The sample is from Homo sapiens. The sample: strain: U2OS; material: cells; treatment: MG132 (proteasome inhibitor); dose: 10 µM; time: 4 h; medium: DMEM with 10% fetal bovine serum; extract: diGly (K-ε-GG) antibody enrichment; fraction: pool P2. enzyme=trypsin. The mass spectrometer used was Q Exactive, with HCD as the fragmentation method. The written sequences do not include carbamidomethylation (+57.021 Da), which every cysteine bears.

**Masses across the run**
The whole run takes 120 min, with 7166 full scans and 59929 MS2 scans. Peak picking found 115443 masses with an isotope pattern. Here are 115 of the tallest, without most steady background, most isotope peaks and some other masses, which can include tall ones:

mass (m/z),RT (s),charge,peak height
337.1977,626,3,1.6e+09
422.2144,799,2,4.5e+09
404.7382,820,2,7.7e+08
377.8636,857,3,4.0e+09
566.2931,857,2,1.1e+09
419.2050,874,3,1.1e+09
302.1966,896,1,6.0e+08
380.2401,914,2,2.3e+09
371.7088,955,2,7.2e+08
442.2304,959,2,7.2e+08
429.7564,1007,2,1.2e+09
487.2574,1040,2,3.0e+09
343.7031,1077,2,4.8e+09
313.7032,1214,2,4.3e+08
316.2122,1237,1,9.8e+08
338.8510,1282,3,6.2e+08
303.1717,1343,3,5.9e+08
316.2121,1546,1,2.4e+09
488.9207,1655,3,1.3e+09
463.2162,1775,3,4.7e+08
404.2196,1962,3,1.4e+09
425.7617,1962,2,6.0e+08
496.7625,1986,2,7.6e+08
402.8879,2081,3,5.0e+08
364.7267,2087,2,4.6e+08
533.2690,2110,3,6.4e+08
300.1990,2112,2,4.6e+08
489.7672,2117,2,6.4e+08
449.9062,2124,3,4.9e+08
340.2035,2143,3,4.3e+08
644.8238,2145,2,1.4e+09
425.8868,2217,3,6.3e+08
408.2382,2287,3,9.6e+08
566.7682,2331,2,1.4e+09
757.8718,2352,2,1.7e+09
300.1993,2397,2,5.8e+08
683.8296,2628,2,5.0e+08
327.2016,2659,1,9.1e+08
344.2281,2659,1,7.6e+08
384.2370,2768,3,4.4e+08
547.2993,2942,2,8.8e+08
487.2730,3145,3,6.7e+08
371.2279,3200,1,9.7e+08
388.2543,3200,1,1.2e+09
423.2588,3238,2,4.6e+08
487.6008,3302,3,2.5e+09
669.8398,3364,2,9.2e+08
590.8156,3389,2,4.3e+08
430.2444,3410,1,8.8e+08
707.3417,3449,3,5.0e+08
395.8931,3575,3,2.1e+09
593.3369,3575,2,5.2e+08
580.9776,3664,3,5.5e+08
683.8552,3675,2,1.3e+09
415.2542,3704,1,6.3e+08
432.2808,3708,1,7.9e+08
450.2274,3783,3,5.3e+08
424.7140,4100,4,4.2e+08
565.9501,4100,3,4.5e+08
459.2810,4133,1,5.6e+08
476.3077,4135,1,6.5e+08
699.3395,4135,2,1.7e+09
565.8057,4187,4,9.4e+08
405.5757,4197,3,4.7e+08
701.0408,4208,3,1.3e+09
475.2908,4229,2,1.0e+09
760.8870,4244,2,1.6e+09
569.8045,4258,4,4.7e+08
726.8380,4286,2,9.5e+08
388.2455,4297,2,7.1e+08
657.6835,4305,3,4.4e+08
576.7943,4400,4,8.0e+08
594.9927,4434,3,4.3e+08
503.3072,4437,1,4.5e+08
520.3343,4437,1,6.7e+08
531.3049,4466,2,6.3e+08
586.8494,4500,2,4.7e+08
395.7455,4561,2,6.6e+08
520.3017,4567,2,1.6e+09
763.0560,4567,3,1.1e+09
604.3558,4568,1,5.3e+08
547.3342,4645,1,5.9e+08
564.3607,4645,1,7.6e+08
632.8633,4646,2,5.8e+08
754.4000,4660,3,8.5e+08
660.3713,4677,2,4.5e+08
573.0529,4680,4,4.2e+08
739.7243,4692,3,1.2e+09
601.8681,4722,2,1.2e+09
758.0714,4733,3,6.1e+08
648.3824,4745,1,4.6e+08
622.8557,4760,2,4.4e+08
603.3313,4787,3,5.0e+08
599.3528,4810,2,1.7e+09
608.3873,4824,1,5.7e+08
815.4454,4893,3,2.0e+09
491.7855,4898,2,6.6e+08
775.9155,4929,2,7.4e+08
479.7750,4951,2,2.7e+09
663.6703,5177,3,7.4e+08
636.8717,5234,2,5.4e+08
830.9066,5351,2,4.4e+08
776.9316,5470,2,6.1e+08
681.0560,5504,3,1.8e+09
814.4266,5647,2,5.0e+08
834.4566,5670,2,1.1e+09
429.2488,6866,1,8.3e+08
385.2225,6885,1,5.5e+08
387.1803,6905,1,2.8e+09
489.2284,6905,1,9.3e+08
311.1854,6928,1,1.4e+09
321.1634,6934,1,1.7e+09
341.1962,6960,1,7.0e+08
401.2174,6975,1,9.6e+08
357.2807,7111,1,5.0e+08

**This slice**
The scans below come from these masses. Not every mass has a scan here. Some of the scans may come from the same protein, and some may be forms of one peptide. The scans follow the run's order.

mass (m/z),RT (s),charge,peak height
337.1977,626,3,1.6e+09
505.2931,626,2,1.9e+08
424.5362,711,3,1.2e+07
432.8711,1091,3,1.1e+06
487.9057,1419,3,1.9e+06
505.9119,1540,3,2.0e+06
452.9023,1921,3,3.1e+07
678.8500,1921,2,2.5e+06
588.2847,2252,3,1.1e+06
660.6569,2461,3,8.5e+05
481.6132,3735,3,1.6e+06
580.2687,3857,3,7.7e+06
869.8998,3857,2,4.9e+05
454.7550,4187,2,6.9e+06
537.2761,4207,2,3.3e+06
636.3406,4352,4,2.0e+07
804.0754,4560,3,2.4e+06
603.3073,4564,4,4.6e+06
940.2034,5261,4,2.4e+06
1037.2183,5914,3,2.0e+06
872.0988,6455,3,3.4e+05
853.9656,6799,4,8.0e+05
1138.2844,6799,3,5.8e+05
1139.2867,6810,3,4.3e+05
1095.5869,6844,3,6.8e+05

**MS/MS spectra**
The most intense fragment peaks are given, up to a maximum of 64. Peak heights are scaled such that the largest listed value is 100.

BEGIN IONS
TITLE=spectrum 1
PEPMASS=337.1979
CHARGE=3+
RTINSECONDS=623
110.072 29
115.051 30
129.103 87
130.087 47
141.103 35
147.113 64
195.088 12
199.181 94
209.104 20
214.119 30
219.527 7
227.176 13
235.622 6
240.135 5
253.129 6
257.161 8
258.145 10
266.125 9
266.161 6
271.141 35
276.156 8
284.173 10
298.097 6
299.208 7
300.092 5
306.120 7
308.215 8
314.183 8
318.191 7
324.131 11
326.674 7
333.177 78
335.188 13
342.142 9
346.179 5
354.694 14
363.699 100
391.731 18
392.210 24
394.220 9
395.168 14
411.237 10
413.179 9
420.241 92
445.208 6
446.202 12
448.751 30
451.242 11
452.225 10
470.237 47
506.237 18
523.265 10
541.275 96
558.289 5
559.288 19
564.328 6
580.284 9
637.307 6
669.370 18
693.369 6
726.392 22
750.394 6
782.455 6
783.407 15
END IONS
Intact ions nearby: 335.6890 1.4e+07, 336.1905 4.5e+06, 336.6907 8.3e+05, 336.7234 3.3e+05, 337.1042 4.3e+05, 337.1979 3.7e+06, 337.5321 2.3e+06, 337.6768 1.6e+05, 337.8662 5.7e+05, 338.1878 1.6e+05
First choice: ILK(gg)AHGEK (99%)
From: Cullin-9 (CUL9, Q8IWT3)
Interpreted peaks: [(541.275, "y5+"), (199.181, "a2+"), (129.103, "y1-H2O+"), (333.177, "y3+"), (147.113, "y1+"), (470.237, "y4+"), (130.087, "y1-NH3+"), (271.141, "y5++"), (448.751, "y7++"), (110.072, "immonium H"), (392.210, "y6++"), (209.104, "internal AH"), (783.407, "y6+"), (395.168, "internal AHGE"), (227.176, "b2+"), (195.088, "internal HG"), (451.242, "internal K(gg)AH"), (324.131, "internal HGE"), (258.145, "y2-H2O+"), (523.265, "y5-H2O+"), (452.225, "y4-H2O+"), (266.125, "internal AHG"), (276.156, "y2+"), (314.183, "internal K(gg)A"), (306.120, "internal HGE-H2O"), (235.622, "y4++"), (564.328, "internal LK(gg)AH")]

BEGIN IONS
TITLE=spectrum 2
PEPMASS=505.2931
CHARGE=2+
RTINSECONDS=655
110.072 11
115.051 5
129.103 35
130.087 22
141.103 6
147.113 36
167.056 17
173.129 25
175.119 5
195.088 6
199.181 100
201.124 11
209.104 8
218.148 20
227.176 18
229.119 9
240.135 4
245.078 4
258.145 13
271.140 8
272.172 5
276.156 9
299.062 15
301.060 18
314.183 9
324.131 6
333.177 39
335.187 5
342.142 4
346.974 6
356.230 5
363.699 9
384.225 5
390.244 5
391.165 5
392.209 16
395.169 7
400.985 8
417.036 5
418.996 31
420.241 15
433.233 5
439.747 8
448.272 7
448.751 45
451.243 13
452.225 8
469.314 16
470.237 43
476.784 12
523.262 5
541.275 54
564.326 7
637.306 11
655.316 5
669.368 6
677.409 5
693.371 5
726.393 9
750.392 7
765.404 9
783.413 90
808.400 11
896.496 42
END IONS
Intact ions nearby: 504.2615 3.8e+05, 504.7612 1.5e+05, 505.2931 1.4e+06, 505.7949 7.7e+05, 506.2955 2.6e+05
Same neutral mass as scan 1, at another charge. Shared peaks include that scan's y2+, y3+, y4+, y5+, y5++, y6+, y6++ and y7++.
First choice: ILK(gg)AHGEK (99%)
From: Cullin-9 (CUL9, Q8IWT3)
Interpreted peaks: [(199.181, "a2+"), (783.413, "y6+"), (541.275, "y5+"), (448.751, "y7++"), (470.237, "y4+"), (896.496, "y7+"), (333.177, "y3+"), (147.113, "y1+"), (129.103, "y1-H2O+"), (130.087, "y1-NH3+"), (227.176, "b2+"), (392.209, "y6++"), (469.314, "b3+"), (258.145, "y2-H2O+"), (451.243, "internal K(gg)AH"), (110.072, "immonium H"), (314.183, "internal K(gg)A"), (765.404, "y6-H2O+"), (276.156, "y2+"), (271.140, "y5++"), (452.225, "y4-H2O+"), (209.104, "internal AH"), (439.747, "y7-H2O++"), (395.169, "internal AHGE"), (564.326, "internal LK(gg)AH"), (324.131, "internal HGE"), (195.088, "internal HG"), (523.262, "y5-H2O+"), (677.409, "b5+"), (356.230, "internal LK(gg)")]

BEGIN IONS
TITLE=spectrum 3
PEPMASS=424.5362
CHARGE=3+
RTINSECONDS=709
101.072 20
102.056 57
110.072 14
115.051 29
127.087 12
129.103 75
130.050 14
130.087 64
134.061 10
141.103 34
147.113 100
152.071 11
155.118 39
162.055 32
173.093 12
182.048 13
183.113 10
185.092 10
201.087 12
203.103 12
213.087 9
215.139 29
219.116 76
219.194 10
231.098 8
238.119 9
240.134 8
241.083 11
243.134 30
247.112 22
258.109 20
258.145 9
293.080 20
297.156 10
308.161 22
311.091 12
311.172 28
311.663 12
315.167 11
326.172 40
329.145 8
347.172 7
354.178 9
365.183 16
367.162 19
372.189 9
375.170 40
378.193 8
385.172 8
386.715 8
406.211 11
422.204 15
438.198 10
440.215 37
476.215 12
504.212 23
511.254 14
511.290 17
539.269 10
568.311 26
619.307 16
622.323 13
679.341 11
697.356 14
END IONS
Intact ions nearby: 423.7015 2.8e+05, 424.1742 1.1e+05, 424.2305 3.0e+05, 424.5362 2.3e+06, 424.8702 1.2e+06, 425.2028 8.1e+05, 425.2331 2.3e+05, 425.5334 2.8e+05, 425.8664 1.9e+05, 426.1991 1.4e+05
First choice: no confident match

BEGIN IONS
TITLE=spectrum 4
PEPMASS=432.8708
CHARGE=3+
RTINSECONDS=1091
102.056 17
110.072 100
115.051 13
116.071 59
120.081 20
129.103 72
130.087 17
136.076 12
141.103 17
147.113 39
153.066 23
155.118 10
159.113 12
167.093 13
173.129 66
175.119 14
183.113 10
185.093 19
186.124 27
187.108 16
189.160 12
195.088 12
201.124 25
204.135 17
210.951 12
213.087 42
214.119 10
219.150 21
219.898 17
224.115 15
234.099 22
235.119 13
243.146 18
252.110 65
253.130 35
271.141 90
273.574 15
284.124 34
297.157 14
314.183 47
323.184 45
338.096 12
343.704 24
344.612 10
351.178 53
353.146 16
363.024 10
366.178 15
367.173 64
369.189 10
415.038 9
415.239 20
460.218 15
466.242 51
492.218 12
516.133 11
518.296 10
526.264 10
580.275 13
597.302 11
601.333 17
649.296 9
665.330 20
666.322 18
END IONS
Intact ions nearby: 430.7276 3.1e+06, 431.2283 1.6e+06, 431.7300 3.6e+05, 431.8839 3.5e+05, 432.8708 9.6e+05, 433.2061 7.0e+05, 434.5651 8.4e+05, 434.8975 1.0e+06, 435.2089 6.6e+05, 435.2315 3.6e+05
First choice: AK(gg)PDASM(ox)VGGHP (99%)
From: Palmitoyltransferase ZDHHC18 (ZDHHC18, Q9NUE0)
Interpreted peaks: [(110.072, "immonium H"), (252.110, "internal GGH"), (367.173, "y4+"), (116.071, "y1+"), (351.178, "internal VGGH"), (466.242, "y5+"), (314.183, "b2+"), (253.130, "y2+"), (284.124, "internal PDA"), (666.322, "b6-H2O+"), (460.218, "y10-CH4SO++"), (297.157, "b2-NH3+"), (235.119, "y2-H2O+"), (580.275, "b5-NH3+"), (492.218, "y10++"), (597.302, "b5+"), (214.119, "internal VGG"), (526.264, "b4+")]

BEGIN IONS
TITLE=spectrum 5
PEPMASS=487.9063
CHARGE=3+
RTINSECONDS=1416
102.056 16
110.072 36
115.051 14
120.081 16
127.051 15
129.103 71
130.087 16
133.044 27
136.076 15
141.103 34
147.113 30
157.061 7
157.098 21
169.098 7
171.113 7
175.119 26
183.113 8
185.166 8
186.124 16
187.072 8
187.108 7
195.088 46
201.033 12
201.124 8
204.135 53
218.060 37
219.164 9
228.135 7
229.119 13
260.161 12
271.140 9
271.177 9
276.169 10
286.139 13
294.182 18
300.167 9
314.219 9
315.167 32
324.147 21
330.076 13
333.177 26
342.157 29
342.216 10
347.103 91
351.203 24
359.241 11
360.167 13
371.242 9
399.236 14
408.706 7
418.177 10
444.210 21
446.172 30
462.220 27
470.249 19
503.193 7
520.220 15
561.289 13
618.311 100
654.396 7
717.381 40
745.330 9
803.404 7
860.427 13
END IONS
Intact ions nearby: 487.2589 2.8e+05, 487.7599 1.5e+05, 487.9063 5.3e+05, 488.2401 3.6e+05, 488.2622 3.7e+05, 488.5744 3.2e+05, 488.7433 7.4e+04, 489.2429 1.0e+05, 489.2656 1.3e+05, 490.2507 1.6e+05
First choice: CGEVGK(gg)VGVEEGK (99%)
From: Cullin-9 (CUL9, Q8IWT3)
Interpreted peaks: [(618.311, "y6+"), (347.103, "b3+"), (129.103, "y1-H2O+"), (204.135, "y2+"), (717.381, "y7+"), (218.060, "b2+"), (315.167, "y3-H2O+"), (446.172, "b4+"), (147.113, "y1+"), (462.220, "y4+"), (133.044, "a1+"), (333.177, "y3+"), (444.210, "y4-H2O+"), (157.098, "internal VG"), (102.056, "immonium E"), (186.124, "y2-H2O+"), (130.087, "y1-NH3+"), (399.236, "internal VGK(gg)"), (286.139, "internal GEV"), (229.119, "internal EV"), (561.289, "y5+"), (418.177, "a4+"), (342.216, "internal K(gg)V"), (300.167, "internal GK(gg)"), (745.330, "b6+"), (314.219, "internal K(gg)V-CO"), (201.124, "internal EV-CO"), (187.072, "internal GE"), (503.193, "b5+"), (187.108, "y2-NH3+")]

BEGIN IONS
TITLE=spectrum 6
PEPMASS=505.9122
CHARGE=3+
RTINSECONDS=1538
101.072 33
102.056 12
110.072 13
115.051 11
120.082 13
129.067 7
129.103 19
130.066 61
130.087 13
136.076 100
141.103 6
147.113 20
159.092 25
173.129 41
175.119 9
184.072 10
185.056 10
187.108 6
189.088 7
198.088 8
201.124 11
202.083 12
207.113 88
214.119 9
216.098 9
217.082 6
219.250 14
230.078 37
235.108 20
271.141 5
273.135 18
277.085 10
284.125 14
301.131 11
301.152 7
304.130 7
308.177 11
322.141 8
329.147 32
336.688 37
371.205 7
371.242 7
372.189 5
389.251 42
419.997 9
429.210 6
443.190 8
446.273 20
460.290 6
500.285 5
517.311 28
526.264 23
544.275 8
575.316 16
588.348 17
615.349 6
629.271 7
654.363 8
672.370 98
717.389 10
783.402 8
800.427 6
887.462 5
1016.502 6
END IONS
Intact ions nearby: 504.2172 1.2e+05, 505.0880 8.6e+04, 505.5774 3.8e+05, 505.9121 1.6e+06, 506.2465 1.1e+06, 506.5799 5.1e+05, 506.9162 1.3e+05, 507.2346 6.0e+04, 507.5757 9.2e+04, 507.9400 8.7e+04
First choice: NDVNWSQPGEK(gg)K (99%)
From: Phosphatidylinositol-binding clathrin assembly protein (PICALM, Q13492)
Interpreted peaks: [(672.370, "y5+"), (389.251, "y2+"), (230.078, "b2+"), (336.688, "y5++"), (101.072, "immonium Q"), (329.147, "b3+"), (159.092, "immonium W"), (526.264, "internal PGEK(gg)"), (147.113, "y1+"), (129.103, "y1-H2O+"), (575.316, "y4+"), (284.125, "internal PGE"), (130.087, "y1-NH3+"), (102.056, "immonium E"), (202.083, "a2+"), (654.363, "y5-H2O+"), (783.402, "y6-NH3+"), (443.190, "b4+"), (629.271, "b5+"), (371.242, "y2-H2O+"), (301.152, "a3+"), (429.210, "internal GEK(gg)"), (800.427, "y6+"), (887.462, "y7+"), (500.285, "y3-H2O+")]

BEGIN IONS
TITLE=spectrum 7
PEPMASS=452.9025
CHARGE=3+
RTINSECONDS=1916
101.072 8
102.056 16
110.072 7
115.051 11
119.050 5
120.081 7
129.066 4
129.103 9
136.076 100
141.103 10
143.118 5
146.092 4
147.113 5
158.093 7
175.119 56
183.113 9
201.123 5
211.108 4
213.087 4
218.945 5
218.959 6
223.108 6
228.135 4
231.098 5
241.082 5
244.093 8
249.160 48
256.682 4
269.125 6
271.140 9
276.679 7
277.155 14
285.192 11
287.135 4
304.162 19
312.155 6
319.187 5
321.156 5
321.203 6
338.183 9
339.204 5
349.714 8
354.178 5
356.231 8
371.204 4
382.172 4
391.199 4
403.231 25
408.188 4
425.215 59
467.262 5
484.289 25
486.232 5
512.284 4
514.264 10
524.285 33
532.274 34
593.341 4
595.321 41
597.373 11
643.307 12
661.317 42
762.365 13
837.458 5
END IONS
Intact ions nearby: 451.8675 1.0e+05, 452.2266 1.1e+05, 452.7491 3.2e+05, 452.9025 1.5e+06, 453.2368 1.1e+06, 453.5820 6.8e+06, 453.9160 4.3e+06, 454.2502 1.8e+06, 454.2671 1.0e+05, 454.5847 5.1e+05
First choice: YLNEK(gg)AVSYR (99%)
From: Phosphatidylinositol-binding clathrin assembly protein (PICALM, Q13492)
Interpreted peaks: [(136.076, "immonium Y"), (425.215, "y3+"), (175.119, "y1+"), (249.160, "a2+"), (595.321, "y5+"), (524.285, "y4+"), (102.056, "immonium E"), (277.155, "b2+"), (338.183, "y2+"), (244.093, "internal NE"), (158.093, "y1-NH3+"), (321.156, "y2-NH3+"), (837.458, "y6+"), (486.232, "internal NEK(gg)"), (391.199, "b3+"), (408.188, "y3-NH3+"), (228.135, "internal LN")]

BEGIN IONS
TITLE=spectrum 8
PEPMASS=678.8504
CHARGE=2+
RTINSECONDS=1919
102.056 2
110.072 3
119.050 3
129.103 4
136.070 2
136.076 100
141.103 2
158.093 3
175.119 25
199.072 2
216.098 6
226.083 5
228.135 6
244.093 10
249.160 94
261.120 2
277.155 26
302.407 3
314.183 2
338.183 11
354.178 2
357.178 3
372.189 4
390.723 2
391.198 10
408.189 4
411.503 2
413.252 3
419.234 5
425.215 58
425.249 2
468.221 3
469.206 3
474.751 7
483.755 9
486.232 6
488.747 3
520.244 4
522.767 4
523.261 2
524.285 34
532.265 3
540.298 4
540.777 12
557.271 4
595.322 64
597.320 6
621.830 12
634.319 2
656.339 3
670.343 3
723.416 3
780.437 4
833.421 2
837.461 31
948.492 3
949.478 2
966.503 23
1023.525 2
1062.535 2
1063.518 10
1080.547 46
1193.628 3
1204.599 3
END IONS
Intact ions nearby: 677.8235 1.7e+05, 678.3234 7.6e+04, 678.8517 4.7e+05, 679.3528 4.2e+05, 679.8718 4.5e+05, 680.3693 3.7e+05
Same neutral mass as scan 7, at another charge and at about the same time. Shared peaks include scan 7's b2+, b3+, y1+, y2+, y3+, y4+, y5+ and y6+.
First choice: YLNEK(gg)AVSYR (99%)
From: Phosphatidylinositol-binding clathrin assembly protein (PICALM, Q13492)
Interpreted peaks: [(136.076, "immonium Y"), (249.160, "a2+"), (595.322, "y5+"), (425.215, "y3+"), (1080.547, "y8+"), (524.285, "y4+"), (837.461, "y6+"), (277.155, "b2+"), (175.119, "y1+"), (966.503, "y7+"), (540.777, "y8++"), (338.183, "y2+"), (391.198, "b3+"), (244.093, "internal NE"), (1063.518, "y8-NH3+"), (483.755, "y7++"), (474.751, "y7-H2O++"), (216.098, "internal NE-CO"), (228.135, "internal LN"), (597.320, "y9++"), (486.232, "internal NEK(gg)"), (226.083, "internal NE-H2O"), (419.234, "y6++"), (372.189, "internal EK(gg)"), (557.271, "internal NEK(gg)A"), (520.244, "b4+"), (408.189, "y3-NH3+"), (468.221, "internal NEK(gg)-H2O"), (948.492, "y7-H2O+"), (1193.628, "y9+"), (532.265, "y8-NH3++"), (670.343, "p-NH3++"), (357.178, "internal LNE"), (413.252, "internal K(gg)AV"), (158.093, "y1-NH3+"), (949.478, "y7-NH3+"), (1062.535, "y8-H2O+"), (354.178, "internal EK(gg)-H2O"), (314.183, "internal K(gg)A"), (833.421, "b6+"), (102.056, "immonium E")]

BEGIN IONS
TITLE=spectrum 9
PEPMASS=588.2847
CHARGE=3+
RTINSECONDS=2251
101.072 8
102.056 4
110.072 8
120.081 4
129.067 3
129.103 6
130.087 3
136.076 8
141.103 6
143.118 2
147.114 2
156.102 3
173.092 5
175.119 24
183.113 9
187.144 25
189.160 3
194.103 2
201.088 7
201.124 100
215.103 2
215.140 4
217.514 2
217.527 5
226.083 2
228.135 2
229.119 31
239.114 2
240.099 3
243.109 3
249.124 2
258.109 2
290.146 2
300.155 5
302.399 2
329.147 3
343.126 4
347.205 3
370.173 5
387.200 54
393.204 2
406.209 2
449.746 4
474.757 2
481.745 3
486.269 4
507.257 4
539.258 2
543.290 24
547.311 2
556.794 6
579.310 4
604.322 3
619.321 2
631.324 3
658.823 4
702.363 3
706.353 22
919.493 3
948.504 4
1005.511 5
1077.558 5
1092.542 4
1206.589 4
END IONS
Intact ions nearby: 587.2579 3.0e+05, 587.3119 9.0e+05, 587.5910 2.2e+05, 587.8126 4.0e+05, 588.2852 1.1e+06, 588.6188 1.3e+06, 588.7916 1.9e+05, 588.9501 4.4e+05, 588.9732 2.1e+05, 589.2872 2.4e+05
First choice: DLAEQNSGK(gg)YGVPDR (99%)
From: VWFA and cache domain-containing protein 1 (CACHD1, Q5VU97)
Interpreted peaks: [(201.124, "a2+"), (387.200, "y3+"), (229.119, "b2+"), (543.290, "y5+"), (175.119, "y1+"), (706.353, "y6+"), (101.072, "immonium Q"), (136.076, "immonium Y"), (201.088, "internal AE"), (300.155, "b3+"), (1005.511, "y8+"), (173.092, "internal AE-CO"), (370.173, "y3-NH3+"), (658.823, "y11-H2O++"), (1206.589, "y10+"), (102.056, "immonium E"), (486.269, "y4+"), (1092.542, "y9+"), (243.109, "internal QN"), (240.099, "internal EQ-H2O"), (329.147, "internal AEQ"), (290.146, "y2+"), (258.109, "internal EQ"), (406.209, "internal K(gg)Y"), (194.103, "y3++")]

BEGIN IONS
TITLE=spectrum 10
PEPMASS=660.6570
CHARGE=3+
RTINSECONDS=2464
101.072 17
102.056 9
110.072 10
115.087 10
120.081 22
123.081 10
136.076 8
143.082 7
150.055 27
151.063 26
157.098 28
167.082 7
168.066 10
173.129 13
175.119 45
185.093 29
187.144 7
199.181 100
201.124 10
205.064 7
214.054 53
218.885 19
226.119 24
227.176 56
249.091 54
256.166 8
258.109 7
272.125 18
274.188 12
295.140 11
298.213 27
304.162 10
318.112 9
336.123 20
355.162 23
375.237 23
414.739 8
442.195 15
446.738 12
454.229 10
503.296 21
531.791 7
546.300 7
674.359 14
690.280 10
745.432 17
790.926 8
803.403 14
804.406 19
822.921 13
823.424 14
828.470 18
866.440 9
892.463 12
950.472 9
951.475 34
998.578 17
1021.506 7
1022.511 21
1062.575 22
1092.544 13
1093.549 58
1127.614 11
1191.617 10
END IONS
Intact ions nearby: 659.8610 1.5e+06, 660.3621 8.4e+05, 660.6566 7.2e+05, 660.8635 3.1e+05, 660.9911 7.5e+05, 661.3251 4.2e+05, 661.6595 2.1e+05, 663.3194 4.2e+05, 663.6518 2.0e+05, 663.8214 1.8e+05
First choice: TM(ox)SPQEVEGLM(ox)K(gg)QTVR (99%)
From: Cullin-9 (CUL9, Q8IWT3)
Interpreted peaks: [(249.091, "b2+"), (175.119, "y1+"), (185.093, "b2-CH4SO+"), (375.237, "y3+"), (355.162, "internal PQE"), (1062.575, "y8+"), (503.296, "y4+"), (336.123, "b3+"), (828.470, "y6-CH4SO+"), (272.125, "b3-CH4SO+"), (745.432, "y5+"), (998.578, "y8-CH4SO+"), (101.072, "immonium Q"), (442.195, "internal SPQE"), (823.424, "y13++ isotope"), (822.921, "y13++"), (446.738, "y6++"), (892.463, "y6+"), (274.188, "y2+"), (1127.614, "y9-CH4SO+"), (454.229, "internal PQEV"), (1191.617, "y9+"), (690.280, "b6+"), (318.112, "b3-H2O+"), (102.056, "immonium E"), (866.440, "y14++"), (790.926, "y13-CH4SO++"), (414.739, "y6-CH4SO++"), (531.791, "y8++")]

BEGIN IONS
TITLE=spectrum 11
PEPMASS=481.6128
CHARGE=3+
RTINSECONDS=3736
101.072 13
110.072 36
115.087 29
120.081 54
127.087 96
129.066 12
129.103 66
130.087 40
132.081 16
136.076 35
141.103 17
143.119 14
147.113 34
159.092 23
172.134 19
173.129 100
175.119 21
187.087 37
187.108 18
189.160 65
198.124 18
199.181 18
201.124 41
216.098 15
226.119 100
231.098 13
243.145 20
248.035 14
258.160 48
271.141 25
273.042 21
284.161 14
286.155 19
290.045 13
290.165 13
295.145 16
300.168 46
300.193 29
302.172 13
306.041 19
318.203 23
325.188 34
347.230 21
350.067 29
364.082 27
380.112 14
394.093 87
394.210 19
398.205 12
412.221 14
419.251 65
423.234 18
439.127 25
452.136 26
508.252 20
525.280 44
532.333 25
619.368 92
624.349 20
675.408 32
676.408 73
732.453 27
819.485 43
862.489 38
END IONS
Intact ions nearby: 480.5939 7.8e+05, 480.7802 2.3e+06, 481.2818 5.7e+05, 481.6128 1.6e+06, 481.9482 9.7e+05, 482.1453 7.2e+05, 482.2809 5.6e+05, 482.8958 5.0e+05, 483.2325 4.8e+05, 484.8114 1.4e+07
First choice: unidentified

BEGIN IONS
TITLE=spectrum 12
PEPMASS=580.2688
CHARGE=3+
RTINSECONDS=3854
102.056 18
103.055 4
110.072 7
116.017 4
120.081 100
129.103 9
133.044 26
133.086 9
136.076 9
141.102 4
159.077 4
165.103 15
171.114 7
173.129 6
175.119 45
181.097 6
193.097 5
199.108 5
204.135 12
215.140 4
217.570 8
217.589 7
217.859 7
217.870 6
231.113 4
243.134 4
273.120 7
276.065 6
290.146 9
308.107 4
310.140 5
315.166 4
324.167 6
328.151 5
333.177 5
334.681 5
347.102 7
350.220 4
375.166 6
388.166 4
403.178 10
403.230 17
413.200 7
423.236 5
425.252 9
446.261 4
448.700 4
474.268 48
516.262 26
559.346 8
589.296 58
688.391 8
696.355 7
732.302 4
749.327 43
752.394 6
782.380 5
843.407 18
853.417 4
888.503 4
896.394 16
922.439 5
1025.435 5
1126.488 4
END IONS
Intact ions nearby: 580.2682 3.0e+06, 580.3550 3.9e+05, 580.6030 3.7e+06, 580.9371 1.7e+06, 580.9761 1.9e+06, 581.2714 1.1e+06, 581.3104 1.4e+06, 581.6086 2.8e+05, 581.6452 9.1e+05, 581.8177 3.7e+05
First choice: K(gg)CLPTEFCDALDR (99%)
From: Cullin-9 (CUL9, Q8IWT3)
Interpreted peaks: [(120.081, "immonium F"), (589.296, "y5+"), (474.268, "y4+"), (175.119, "y1+"), (749.327, "y6+"), (516.262, "b3+"), (133.044, "immonium C(cam)"), (843.407, "b6+"), (102.056, "immonium E"), (403.230, "y3+"), (896.394, "y7+"), (403.178, "b2+"), (290.146, "y2+"), (413.200, "b6-H2O++"), (273.120, "y2-NH3+"), (347.102, "internal CDA"), (696.355, "b5-H2O+"), (171.114, "internal PT-CO"), (276.065, "internal CD"), (181.097, "internal PT-H2O"), (375.166, "y6++"), (310.140, "internal PTE-H2O"), (328.151, "internal PTE"), (199.108, "internal PT"), (1025.435, "y8+"), (732.302, "y6-NH3+"), (448.700, "y7++"), (308.107, "internal FC"), (1126.488, "y9+")]
Apparently also in the isolation window: VSHVSTGGGASLELLEGK, charge 3, m/z 580.98; its peaks: y2+ 204.135, b3+ 324.167, y3+ 333.177, b4+ 423.236, y4+ 446.261, y5+ 559.346, y6+ 688.391, b9+ 782.380, b10+ 853.417, y8+ 888.503

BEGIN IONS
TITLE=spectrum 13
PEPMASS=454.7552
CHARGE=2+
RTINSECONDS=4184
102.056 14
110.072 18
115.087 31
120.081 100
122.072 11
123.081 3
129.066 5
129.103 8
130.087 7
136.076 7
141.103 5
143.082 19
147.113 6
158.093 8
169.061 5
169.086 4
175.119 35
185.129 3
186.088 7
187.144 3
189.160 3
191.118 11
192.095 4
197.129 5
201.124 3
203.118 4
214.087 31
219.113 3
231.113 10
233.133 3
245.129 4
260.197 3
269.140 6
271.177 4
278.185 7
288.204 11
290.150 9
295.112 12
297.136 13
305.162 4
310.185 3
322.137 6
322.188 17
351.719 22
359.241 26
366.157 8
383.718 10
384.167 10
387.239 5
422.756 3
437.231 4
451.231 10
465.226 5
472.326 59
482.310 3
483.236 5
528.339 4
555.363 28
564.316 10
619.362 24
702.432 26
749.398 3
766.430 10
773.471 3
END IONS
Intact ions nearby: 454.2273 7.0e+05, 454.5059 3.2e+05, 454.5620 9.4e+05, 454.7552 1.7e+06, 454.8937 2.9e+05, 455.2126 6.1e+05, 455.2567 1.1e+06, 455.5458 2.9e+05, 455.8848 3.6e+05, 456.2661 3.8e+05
First choice: AAFM(ox)LALR (99%)
From: Cullin-9 (CUL9, Q8IWT3)
Interpreted peaks: [(120.081, "immonium F"), (472.326, "y4+"), (175.119, "y1+"), (115.087, "a2+"), (555.363, "y5-CH4SO+"), (359.241, "y3+"), (702.432, "y6-CH4SO+"), (619.362, "y5+"), (351.719, "y6-CH4SO++"), (143.082, "b2+"), (295.112, "internal FM(ox)"), (288.204, "y2+"), (191.118, "internal AF-CO"), (766.430, "y6+"), (383.718, "y6++"), (290.150, "b3+"), (158.093, "y1-NH3+"), (278.185, "y5-CH4SO++"), (271.177, "y2-NH3+"), (422.756, "p-CH4SO++"), (310.185, "y5++"), (219.113, "internal AF"), (773.471, "y7-CH4SO+"), (749.398, "y6-NH3+"), (185.129, "internal LA")]

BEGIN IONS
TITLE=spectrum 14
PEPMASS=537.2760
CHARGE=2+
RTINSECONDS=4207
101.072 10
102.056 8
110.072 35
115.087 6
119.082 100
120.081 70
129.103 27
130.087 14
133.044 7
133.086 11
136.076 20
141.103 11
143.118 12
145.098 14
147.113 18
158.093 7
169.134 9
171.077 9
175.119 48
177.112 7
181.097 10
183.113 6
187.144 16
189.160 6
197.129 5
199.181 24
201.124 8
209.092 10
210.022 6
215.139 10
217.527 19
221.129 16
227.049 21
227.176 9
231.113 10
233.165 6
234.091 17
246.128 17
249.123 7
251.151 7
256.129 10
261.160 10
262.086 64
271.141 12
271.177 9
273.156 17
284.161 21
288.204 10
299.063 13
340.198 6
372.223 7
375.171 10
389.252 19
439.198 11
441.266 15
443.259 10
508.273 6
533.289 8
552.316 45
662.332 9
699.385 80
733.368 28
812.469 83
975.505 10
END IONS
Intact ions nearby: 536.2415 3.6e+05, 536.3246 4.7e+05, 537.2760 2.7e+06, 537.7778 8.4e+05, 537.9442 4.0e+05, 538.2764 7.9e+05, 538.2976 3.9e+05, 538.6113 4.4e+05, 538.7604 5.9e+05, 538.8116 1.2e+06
First choice: TCLFYTIR (99%)
From: Cullin-9 (CUL9, Q8IWT3)
Interpreted peaks: [(812.469, "y6+"), (699.385, "y5+"), (120.081, "immonium F"), (262.086, "b2+"), (175.119, "y1+"), (552.316, "y4+"), (136.076, "immonium Y"), (389.252, "y3+"), (234.091, "a2+"), (187.144, "internal TI-CO"), (215.139, "internal TI"), (288.204, "y2+"), (375.171, "b3+"), (261.160, "internal LF"), (271.177, "y2-NH3+"), (133.044, "immonium C(cam)"), (372.223, "y3-NH3+"), (158.093, "y1-NH3+"), (233.165, "internal LF-CO"), (197.129, "internal TI-H2O")]

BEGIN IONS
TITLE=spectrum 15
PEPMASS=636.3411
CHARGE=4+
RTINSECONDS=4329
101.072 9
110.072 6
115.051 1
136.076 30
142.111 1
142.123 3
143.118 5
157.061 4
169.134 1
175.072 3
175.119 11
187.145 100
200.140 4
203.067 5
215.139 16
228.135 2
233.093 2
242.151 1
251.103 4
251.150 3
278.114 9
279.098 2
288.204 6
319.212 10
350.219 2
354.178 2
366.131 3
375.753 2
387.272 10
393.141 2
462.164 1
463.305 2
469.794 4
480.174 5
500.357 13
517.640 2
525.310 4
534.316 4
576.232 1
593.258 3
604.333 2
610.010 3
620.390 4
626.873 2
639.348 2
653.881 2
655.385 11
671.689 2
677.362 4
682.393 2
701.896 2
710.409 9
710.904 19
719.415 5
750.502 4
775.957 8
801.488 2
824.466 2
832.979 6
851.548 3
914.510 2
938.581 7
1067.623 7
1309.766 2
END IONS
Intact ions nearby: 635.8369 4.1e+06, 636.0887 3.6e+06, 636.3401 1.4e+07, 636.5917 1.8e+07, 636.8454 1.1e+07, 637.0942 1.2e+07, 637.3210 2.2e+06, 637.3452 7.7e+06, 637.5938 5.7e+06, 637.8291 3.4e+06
First choice: no reliable match

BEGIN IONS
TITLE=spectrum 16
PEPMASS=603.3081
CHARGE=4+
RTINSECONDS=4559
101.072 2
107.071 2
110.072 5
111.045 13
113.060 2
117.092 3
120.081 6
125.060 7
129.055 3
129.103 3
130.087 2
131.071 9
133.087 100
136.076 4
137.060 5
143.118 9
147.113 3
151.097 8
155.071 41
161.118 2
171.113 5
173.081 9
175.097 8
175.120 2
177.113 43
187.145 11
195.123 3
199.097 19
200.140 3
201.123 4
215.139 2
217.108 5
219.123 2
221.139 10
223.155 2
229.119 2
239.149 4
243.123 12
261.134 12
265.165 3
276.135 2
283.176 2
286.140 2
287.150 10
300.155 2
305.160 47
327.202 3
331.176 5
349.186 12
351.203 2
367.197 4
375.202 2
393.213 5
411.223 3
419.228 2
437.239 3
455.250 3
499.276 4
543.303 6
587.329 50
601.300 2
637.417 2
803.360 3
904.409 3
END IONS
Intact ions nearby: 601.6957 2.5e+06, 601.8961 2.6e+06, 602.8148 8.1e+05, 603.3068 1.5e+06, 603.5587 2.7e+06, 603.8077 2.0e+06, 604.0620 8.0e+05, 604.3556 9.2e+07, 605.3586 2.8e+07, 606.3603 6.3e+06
First choice: VADLLQHINLM(ox)K(gg)TSDSYGFK (90%)
From: Receptor-type tyrosine-protein phosphatase kappa (PTPRK, Q15262)
Interpreted peaks: [(143.118, "a2+"), (120.081, "immonium F"), (171.113, "b2+"), (110.072, "immonium H"), (136.076, "immonium Y"), (129.103, "y1-H2O+"), (803.360, "y7+"), (147.113, "y1+"), (904.409, "y8+"), (351.203, "y3+"), (130.087, "y1-NH3+"), (101.072, "immonium Q"), (286.140, "b3+"), (601.300, "y5+")]

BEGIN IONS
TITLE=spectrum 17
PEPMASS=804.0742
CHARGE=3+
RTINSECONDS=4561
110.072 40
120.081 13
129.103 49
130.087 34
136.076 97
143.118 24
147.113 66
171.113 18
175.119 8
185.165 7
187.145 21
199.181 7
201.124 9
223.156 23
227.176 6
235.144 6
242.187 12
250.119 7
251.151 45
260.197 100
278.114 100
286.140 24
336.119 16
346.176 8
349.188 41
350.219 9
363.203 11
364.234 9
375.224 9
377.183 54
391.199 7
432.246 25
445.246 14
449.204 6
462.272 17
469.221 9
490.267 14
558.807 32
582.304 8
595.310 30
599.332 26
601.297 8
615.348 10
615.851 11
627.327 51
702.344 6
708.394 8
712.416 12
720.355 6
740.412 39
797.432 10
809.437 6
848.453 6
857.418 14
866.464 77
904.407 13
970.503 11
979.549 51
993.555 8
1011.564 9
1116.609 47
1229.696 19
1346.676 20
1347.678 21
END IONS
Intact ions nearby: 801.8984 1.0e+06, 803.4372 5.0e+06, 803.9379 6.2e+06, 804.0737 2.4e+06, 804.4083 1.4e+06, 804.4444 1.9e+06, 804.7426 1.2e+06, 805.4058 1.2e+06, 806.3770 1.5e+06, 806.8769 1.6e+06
The same neutral mass as scan 16, in a different charge state and at about the same time. Shared peaks include scan 16's b2+, b3+, y1+, y5+ and y8+.
First choice: VADLLQHINLM(ox)K(gg)TSDSYGFK (90%)
From: Receptor-type tyrosine-protein phosphatase kappa (PTPRK, Q15262)
Interpreted peaks: [(136.076, "immonium Y"), (147.113, "y1+"), (129.103, "y1-H2O+"), (110.072, "immonium H"), (130.087, "y1-NH3+"), (286.140, "b3+"), (143.118, "a2+"), (171.113, "b2+"), (904.407, "y8+"), (120.081, "immonium F"), (601.297, "y5+")]
Apparently also in the isolation window: GGYVLHIGTIYGDLK, charge 2, m/z 803.44; its peaks: y2+ 260.197, b3+ 278.114, y3+ 375.224, b4+ 377.183, y4+ 432.246, b5+ 490.267, y5+ 595.310, b6+ 627.327, y6+ 708.394, b7+ 740.412, b8+ 797.432, y7+ 809.437, y8+ 866.464, y9+ 979.549, b10+ 1011.564, y10+ 1116.609, y11+ 1229.696, b13+ 1346.676

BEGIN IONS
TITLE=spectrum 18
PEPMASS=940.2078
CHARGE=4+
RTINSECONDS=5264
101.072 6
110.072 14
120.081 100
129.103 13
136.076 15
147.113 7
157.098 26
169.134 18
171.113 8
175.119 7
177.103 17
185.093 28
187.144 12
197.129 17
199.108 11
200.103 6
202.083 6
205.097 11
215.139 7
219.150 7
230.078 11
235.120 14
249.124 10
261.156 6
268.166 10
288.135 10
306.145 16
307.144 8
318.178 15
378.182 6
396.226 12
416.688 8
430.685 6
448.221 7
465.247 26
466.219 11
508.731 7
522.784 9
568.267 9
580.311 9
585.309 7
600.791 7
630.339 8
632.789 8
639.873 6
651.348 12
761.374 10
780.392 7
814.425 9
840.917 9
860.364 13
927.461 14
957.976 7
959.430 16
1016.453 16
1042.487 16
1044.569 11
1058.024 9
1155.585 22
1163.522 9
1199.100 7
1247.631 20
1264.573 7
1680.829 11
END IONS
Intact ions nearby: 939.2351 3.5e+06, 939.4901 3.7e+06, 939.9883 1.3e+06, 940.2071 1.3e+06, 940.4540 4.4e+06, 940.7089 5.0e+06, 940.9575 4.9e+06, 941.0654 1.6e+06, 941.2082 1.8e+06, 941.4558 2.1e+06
First choice: TPTHEM(ox)FVGFTPSPVAQPHPSAGLNVDFESVFGNK (99%)
From: Phosphatidylinositol-binding clathrin assembly protein (PICALM, Q13492)
Interpreted peaks: [(120.081, "immonium F"), (185.093, "internal PS"), (157.098, "internal VG"), (465.247, "y4+"), (1155.585, "y22++"), (1247.631, "y24++"), (169.134, "internal PV-CO"), (177.103, "internal GF-CO"), (197.129, "internal PV"), (1016.453, "b9+"), (306.145, "internal GFT"), (1042.487, "y9+"), (959.430, "b8+"), (318.178, "y3+"), (110.072, "immonium H"), (235.120, "internal PH"), (927.461, "y8+"), (129.103, "y1-H2O+"), (860.364, "b7+"), (651.348, "y6+"), (396.226, "internal PVAQ"), (199.108, "b2+"), (205.097, "internal GF"), (1680.829, "y16+"), (268.166, "internal PVA"), (288.135, "internal GFT-H2O"), (249.124, "internal FT"), (840.917, "y16++"), (580.311, "internal PSPVAQ"), (1163.522, "b10+"), (171.113, "a2+"), (632.789, "b11++"), (630.339, "internal PVAQPH"), (1264.573, "b11+"), (957.976, "y18++"), (508.731, "b9++"), (448.221, "y4-NH3+"), (780.392, "y7+"), (147.113, "y1+"), (1199.100, "y23++"), (200.103, "internal AQ"), (261.156, "y2+"), (101.072, "immonium Q"), (430.685, "b7++")]

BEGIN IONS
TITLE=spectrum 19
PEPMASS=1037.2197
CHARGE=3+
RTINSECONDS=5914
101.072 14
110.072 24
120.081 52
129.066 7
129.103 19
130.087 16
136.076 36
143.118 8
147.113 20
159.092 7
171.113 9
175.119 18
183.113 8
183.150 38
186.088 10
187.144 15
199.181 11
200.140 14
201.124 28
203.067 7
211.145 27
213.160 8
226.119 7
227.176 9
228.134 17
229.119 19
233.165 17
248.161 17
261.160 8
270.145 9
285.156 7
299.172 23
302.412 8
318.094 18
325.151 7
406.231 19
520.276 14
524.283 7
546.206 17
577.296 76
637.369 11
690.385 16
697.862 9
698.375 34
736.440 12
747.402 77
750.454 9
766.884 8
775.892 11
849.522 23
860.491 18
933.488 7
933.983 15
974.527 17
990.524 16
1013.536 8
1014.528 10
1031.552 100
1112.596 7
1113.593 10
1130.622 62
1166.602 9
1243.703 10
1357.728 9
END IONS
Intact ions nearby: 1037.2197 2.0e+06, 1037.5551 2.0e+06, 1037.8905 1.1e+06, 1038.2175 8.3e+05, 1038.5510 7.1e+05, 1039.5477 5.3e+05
First choice: LPPSK(gg)LVSDDLDSSLANLVGNLGIGNGTTK (99%)
From: Phosphatidylinositol-binding clathrin assembly protein (PICALM, Q13492)
Interpreted peaks: [(1031.552, "y11+"), (747.402, "y8+"), (577.296, "y6+"), (1130.622, "y12+"), (183.150, "a2+"), (201.124, "internal SL"), (211.145, "b2+"), (849.522, "b7+"), (299.172, "internal LAN"), (147.113, "y1+"), (406.231, "y4+"), (229.119, "internal DL"), (129.103, "y1-H2O+"), (318.094, "internal SDD"), (860.491, "y9+"), (228.134, "internal NL"), (974.527, "y10+"), (248.161, "y2+"), (690.385, "y7+"), (130.087, "y1-NH3+"), (990.524, "b18++"), (933.983, "b17++"), (520.276, "y5+"), (200.140, "internal NL-CO"), (736.440, "internal PPSK(gg)LV"), (637.369, "b5+"), (775.892, "b14-H2O++"), (1014.528, "y11-NH3+"), (1243.703, "y13+"), (1113.593, "y12-NH3+"), (186.088, "internal AN"), (697.862, "b12++"), (1166.602, "b10+"), (750.454, "b6+"), (171.113, "internal LG"), (183.113, "internal SL-H2O"), (213.160, "internal LV"), (143.118, "internal LG-CO"), (1013.536, "y11-H2O+"), (524.283, "internal PPSK(gg)"), (203.067, "internal SD"), (285.156, "internal GNL")]

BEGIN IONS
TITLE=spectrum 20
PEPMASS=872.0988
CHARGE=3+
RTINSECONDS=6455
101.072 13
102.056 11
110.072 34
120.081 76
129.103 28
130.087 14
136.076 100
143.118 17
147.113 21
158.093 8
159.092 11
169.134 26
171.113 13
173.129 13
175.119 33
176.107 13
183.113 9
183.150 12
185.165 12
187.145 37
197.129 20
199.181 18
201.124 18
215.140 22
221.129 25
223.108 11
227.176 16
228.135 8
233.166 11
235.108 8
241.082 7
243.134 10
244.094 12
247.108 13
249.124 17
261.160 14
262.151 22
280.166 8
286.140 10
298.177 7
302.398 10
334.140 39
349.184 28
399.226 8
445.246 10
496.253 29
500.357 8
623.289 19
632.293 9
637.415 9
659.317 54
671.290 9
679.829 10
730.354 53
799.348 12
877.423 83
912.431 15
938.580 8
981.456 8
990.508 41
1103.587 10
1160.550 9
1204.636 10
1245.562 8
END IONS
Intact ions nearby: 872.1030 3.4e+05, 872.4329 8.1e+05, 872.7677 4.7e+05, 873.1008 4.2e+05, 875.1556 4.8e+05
First choice: FTPVTEEDQISYTLLFAYFSSR (99%)
From: PHD finger protein 3 (PHF3, Q92576)
Interpreted peaks: [(136.076, "immonium Y"), (877.423, "y7+"), (120.081, "immonium F"), (659.317, "y5+"), (730.354, "y6+"), (990.508, "y8+"), (187.145, "internal TL-CO"), (175.119, "y1+"), (496.253, "y4+"), (349.184, "y3+"), (169.134, "internal PV-CO"), (221.129, "a2+"), (262.151, "y2+"), (215.140, "internal TL"), (197.129, "internal PV"), (201.124, "internal VT"), (199.181, "internal LL-CO"), (249.124, "b2+"), (227.176, "internal LL"), (261.160, "internal LF"), (173.129, "internal VT-CO"), (101.072, "immonium Q"), (244.094, "internal DQ"), (233.166, "internal LF-CO"), (102.056, "immonium E"), (1103.587, "y9+"), (445.246, "b4+"), (1204.636, "y10+"), (671.290, "internal PVTEED"), (183.113, "internal VT-H2O"), (1160.550, "b10+"), (235.108, "internal AY"), (399.226, "internal TPVT"), (158.093, "y1-NH3+"), (280.166, "internal TPV-H2O"), (298.177, "internal TPV")]

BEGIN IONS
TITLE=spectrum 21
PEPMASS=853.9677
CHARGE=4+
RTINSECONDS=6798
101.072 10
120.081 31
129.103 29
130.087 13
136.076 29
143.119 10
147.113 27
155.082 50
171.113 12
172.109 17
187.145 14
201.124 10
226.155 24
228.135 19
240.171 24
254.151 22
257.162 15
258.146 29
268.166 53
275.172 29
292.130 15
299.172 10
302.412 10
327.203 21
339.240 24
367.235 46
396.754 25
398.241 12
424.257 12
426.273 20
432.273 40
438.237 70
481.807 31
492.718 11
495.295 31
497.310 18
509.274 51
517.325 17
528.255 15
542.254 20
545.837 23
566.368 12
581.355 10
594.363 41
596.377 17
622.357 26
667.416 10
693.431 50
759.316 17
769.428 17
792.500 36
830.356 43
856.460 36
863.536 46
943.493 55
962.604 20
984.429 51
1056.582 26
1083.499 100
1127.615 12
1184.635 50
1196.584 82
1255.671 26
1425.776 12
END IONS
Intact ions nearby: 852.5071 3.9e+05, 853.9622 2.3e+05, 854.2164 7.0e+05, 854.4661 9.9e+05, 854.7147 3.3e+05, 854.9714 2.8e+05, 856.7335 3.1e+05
First choice: KEGEEADAPGVIPGIVGAVVVAVAGAISSFIAYQK (99%)
From: CD99 antigen (CD99, P14209)
Interpreted peaks: [(1083.499, "b11+"), (1196.584, "b12+"), (438.237, "y3+"), (943.493, "y8+"), (268.166, "internal IPG"), (509.274, "y4+"), (984.429, "b10+"), (1184.635, "y11+"), (155.082, "internal PG"), (367.235, "internal PGVI"), (830.356, "b8+"), (856.460, "y7+"), (495.295, "internal PGIVGA"), (120.081, "immonium F"), (136.076, "immonium Y"), (129.103, "y1-H2O+"), (258.146, "b2+"), (275.172, "y2+"), (147.113, "y1+"), (1255.671, "y12+"), (622.357, "y5+"), (1056.582, "y9+"), (254.151, "internal PGV"), (327.203, "internal GIVG"), (542.254, "b11++"), (228.135, "internal VGA"), (759.316, "b7+"), (769.428, "y6+"), (257.162, "y2-H2O+"), (292.130, "internal YQ"), (130.087, "y1-NH3+"), (171.113, "internal GI"), (424.257, "internal PGIVG"), (1425.776, "y14+"), (1127.615, "y10+"), (492.718, "b10++"), (101.072, "immonium Q"), (201.124, "internal IS"), (299.172, "internal AVAG"), (143.119, "internal GI-CO")]

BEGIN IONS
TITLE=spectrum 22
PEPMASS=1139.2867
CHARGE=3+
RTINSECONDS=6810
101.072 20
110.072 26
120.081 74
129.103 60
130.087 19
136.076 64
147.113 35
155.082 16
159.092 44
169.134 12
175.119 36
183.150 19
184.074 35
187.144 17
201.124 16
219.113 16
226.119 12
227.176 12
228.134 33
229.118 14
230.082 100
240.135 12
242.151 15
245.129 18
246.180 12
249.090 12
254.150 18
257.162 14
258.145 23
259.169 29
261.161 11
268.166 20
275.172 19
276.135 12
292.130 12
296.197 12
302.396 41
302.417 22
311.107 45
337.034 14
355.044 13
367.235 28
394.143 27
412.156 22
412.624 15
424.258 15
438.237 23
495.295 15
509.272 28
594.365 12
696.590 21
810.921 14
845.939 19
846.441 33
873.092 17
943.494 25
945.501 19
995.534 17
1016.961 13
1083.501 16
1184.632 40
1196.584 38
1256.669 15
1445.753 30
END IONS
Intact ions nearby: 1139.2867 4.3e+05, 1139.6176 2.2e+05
First choice: KEGEEADAPGVIPGIVGAVVVAVAGAISSFIAYQK as its M+3 isotope (90%)
From: CD99 antigen (CD99, P14209)
Interpreted peaks: [(120.081, "immonium F"), (136.076, "immonium Y"), (129.103, "y1-H2O+"), (1184.632, "y11+"), (1196.584, "b12+"), (147.113, "y1+"), (846.441, "b18++ isotope"), (228.134, "internal VGA"), (509.272, "y4+"), (367.235, "internal PGVI"), (943.494, "y8+"), (258.145, "b2+"), (438.237, "y3+"), (101.072, "immonium Q"), (268.166, "internal IPG"), (275.172, "y2+"), (130.087, "y1-NH3+"), (845.939, "b18++"), (254.150, "internal PGV"), (1083.501, "b11+"), (495.295, "internal PGIVGA"), (424.258, "internal PGIVG"), (242.151, "internal AVA"), (257.162, "y2-H2O+"), (240.135, "b2-H2O+"), (226.119, "internal APG")]

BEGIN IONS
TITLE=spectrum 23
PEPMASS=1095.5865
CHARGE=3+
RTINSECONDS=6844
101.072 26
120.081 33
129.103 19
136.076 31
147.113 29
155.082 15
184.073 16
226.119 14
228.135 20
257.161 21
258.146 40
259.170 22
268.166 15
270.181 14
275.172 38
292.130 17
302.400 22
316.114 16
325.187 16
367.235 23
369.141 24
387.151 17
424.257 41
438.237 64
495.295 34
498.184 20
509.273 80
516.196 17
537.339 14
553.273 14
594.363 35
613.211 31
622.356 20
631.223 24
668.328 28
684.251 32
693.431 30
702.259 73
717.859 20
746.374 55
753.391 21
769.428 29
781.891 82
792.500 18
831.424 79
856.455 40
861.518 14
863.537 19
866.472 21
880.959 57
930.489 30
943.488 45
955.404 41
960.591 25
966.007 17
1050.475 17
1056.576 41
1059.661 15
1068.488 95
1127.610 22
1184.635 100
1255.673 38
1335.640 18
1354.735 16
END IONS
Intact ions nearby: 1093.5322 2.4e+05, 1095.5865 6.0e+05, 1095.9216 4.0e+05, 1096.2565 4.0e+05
Against scan 21, this peptide measures about 128.10 Da lighter. The peaks in common include that scan's y5+, y6+, y7+, y8+, y9+, y10+, y11+ and y12+. Moved by the same mass: scan 21's b7+ to 631.223 (b6+ here), b8+ to 702.259 (b7+ here), b11+ to 955.404 (b10+ here), b12+ to 1068.488 (b11+ here).
First choice: EGEEADAPGVIPGIVGAVVVAVAGAISSFIAYQK (95%)
From: CD99 antigen (CD99, P14209)
Interpreted peaks: [(1184.635, "y11+"), (1068.488, "b11+"), (509.273, "y4+"), (702.259, "b7+"), (438.237, "y3+"), (943.488, "y8+"), (1056.576, "y9+"), (955.404, "b10+"), (424.257, "internal PGIVG"), (258.146, "y2-NH3+"), (856.455, "y7+"), (1255.673, "y12+"), (275.172, "y2+"), (495.295, "internal PGIVGA"), (120.081, "immonium F"), (684.251, "b7-H2O+"), (136.076, "immonium Y"), (613.211, "b6-H2O+"), (147.113, "y1+"), (769.428, "y6+"), (101.072, "immonium Q"), (631.223, "b6+"), (367.235, "internal PGVI"), (1127.610, "y10+"), (257.161, "y2-H2O+"), (228.135, "internal VGA"), (498.184, "b5-H2O+"), (622.356, "y5+"), (129.103, "y1-H2O+"), (1335.640, "b14+"), (1050.475, "b11-H2O+"), (387.151, "internal GEEA"), (292.130, "internal YQ"), (516.196, "b5+"), (316.114, "b3+"), (1354.735, "y13+"), (325.187, "internal APGV"), (268.166, "internal IPG"), (155.082, "internal PG"), (270.181, "internal GVI"), (226.119, "internal APG")]

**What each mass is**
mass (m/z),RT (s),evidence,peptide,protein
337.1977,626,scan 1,ILK(gg)AHGEK,CUL9
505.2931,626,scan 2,ILK(gg)AHGEK,CUL9
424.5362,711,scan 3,not assigned,-
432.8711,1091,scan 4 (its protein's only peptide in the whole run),AK(gg)PDASM(ox)VGGHP,ZDHHC18 (rests on one peptide)
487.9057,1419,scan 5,CGEVGK(gg)VGVEEGK,CUL9
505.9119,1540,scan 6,NDVNWSQPGEK(gg)K,PICALM
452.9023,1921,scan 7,YLNEK(gg)AVSYR,PICALM
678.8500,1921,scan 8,YLNEK(gg)AVSYR,PICALM
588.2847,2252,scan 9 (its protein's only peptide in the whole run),DLAEQNSGK(gg)YGVPDR,CACHD1 (rests on one peptide)
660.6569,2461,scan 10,TM(ox)SPQEVEGLM(ox)K(gg)QTVR,CUL9
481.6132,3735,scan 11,not assigned,-
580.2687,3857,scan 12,K(gg)CLPTEFCDALDR,CUL9
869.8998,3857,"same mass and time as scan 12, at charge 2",K(gg)CLPTEFCDALDR,CUL9
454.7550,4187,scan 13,AAFM(ox)LALR,CUL9
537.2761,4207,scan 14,TCLFYTIR,CUL9
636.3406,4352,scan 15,not assigned,-
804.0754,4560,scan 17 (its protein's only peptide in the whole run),VADLLQHINLM(ox)K(gg)TSDSYGFK,PTPRK (rests on one peptide)
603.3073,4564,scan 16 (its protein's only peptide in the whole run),VADLLQHINLM(ox)K(gg)TSDSYGFK,PTPRK (rests on one peptide)
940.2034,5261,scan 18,TPTHEM(ox)FVGFTPSPVAQPHPSAGLNVDFESVFGNK,PICALM
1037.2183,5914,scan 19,LPPSK(gg)LVSDDLDSSLANLVGNLGIGNGTTK,PICALM
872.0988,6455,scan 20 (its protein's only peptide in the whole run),FTPVTEEDQISYTLLFAYFSSR,PHF3 (rests on one peptide)
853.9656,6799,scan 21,KEGEEADAPGVIPGIVGAVVVAVAGAISSFIAYQK,CD99
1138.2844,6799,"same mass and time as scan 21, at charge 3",KEGEEADAPGVIPGIVGAVVVAVAGAISSFIAYQK,CD99
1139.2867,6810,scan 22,KEGEEADAPGVIPGIVGAVVVAVAGAISSFIAYQK as its M+3 isotope,CD99
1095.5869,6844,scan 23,EGEEADAPGVIPGIVGAVVVAVAGAISSFIAYQK,CD99

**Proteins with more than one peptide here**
- Scans 1, 2, 5, 10, 12, 13 and 14: 6 peptides of Cullin-9 (CUL9, Q8IWT3). These scans cover residues 47-59, 1314-1321, 1520-1527, 1718-1730, 1879-1886 and 1996-2011 of its 2517 residues.
- Scans 6, 7, 8, 18 and 19: 4 peptides of Phosphatidylinositol-binding clathrin assembly protein (PICALM, Q13492). These scans cover residues 130-139, 462-496 and 530-571 of its 652 residues.
- Scans 21, 22 and 23: 2 peptides of CD99 antigen (CD99, P14209). These scans cover residues 116-150 of its 185 residues.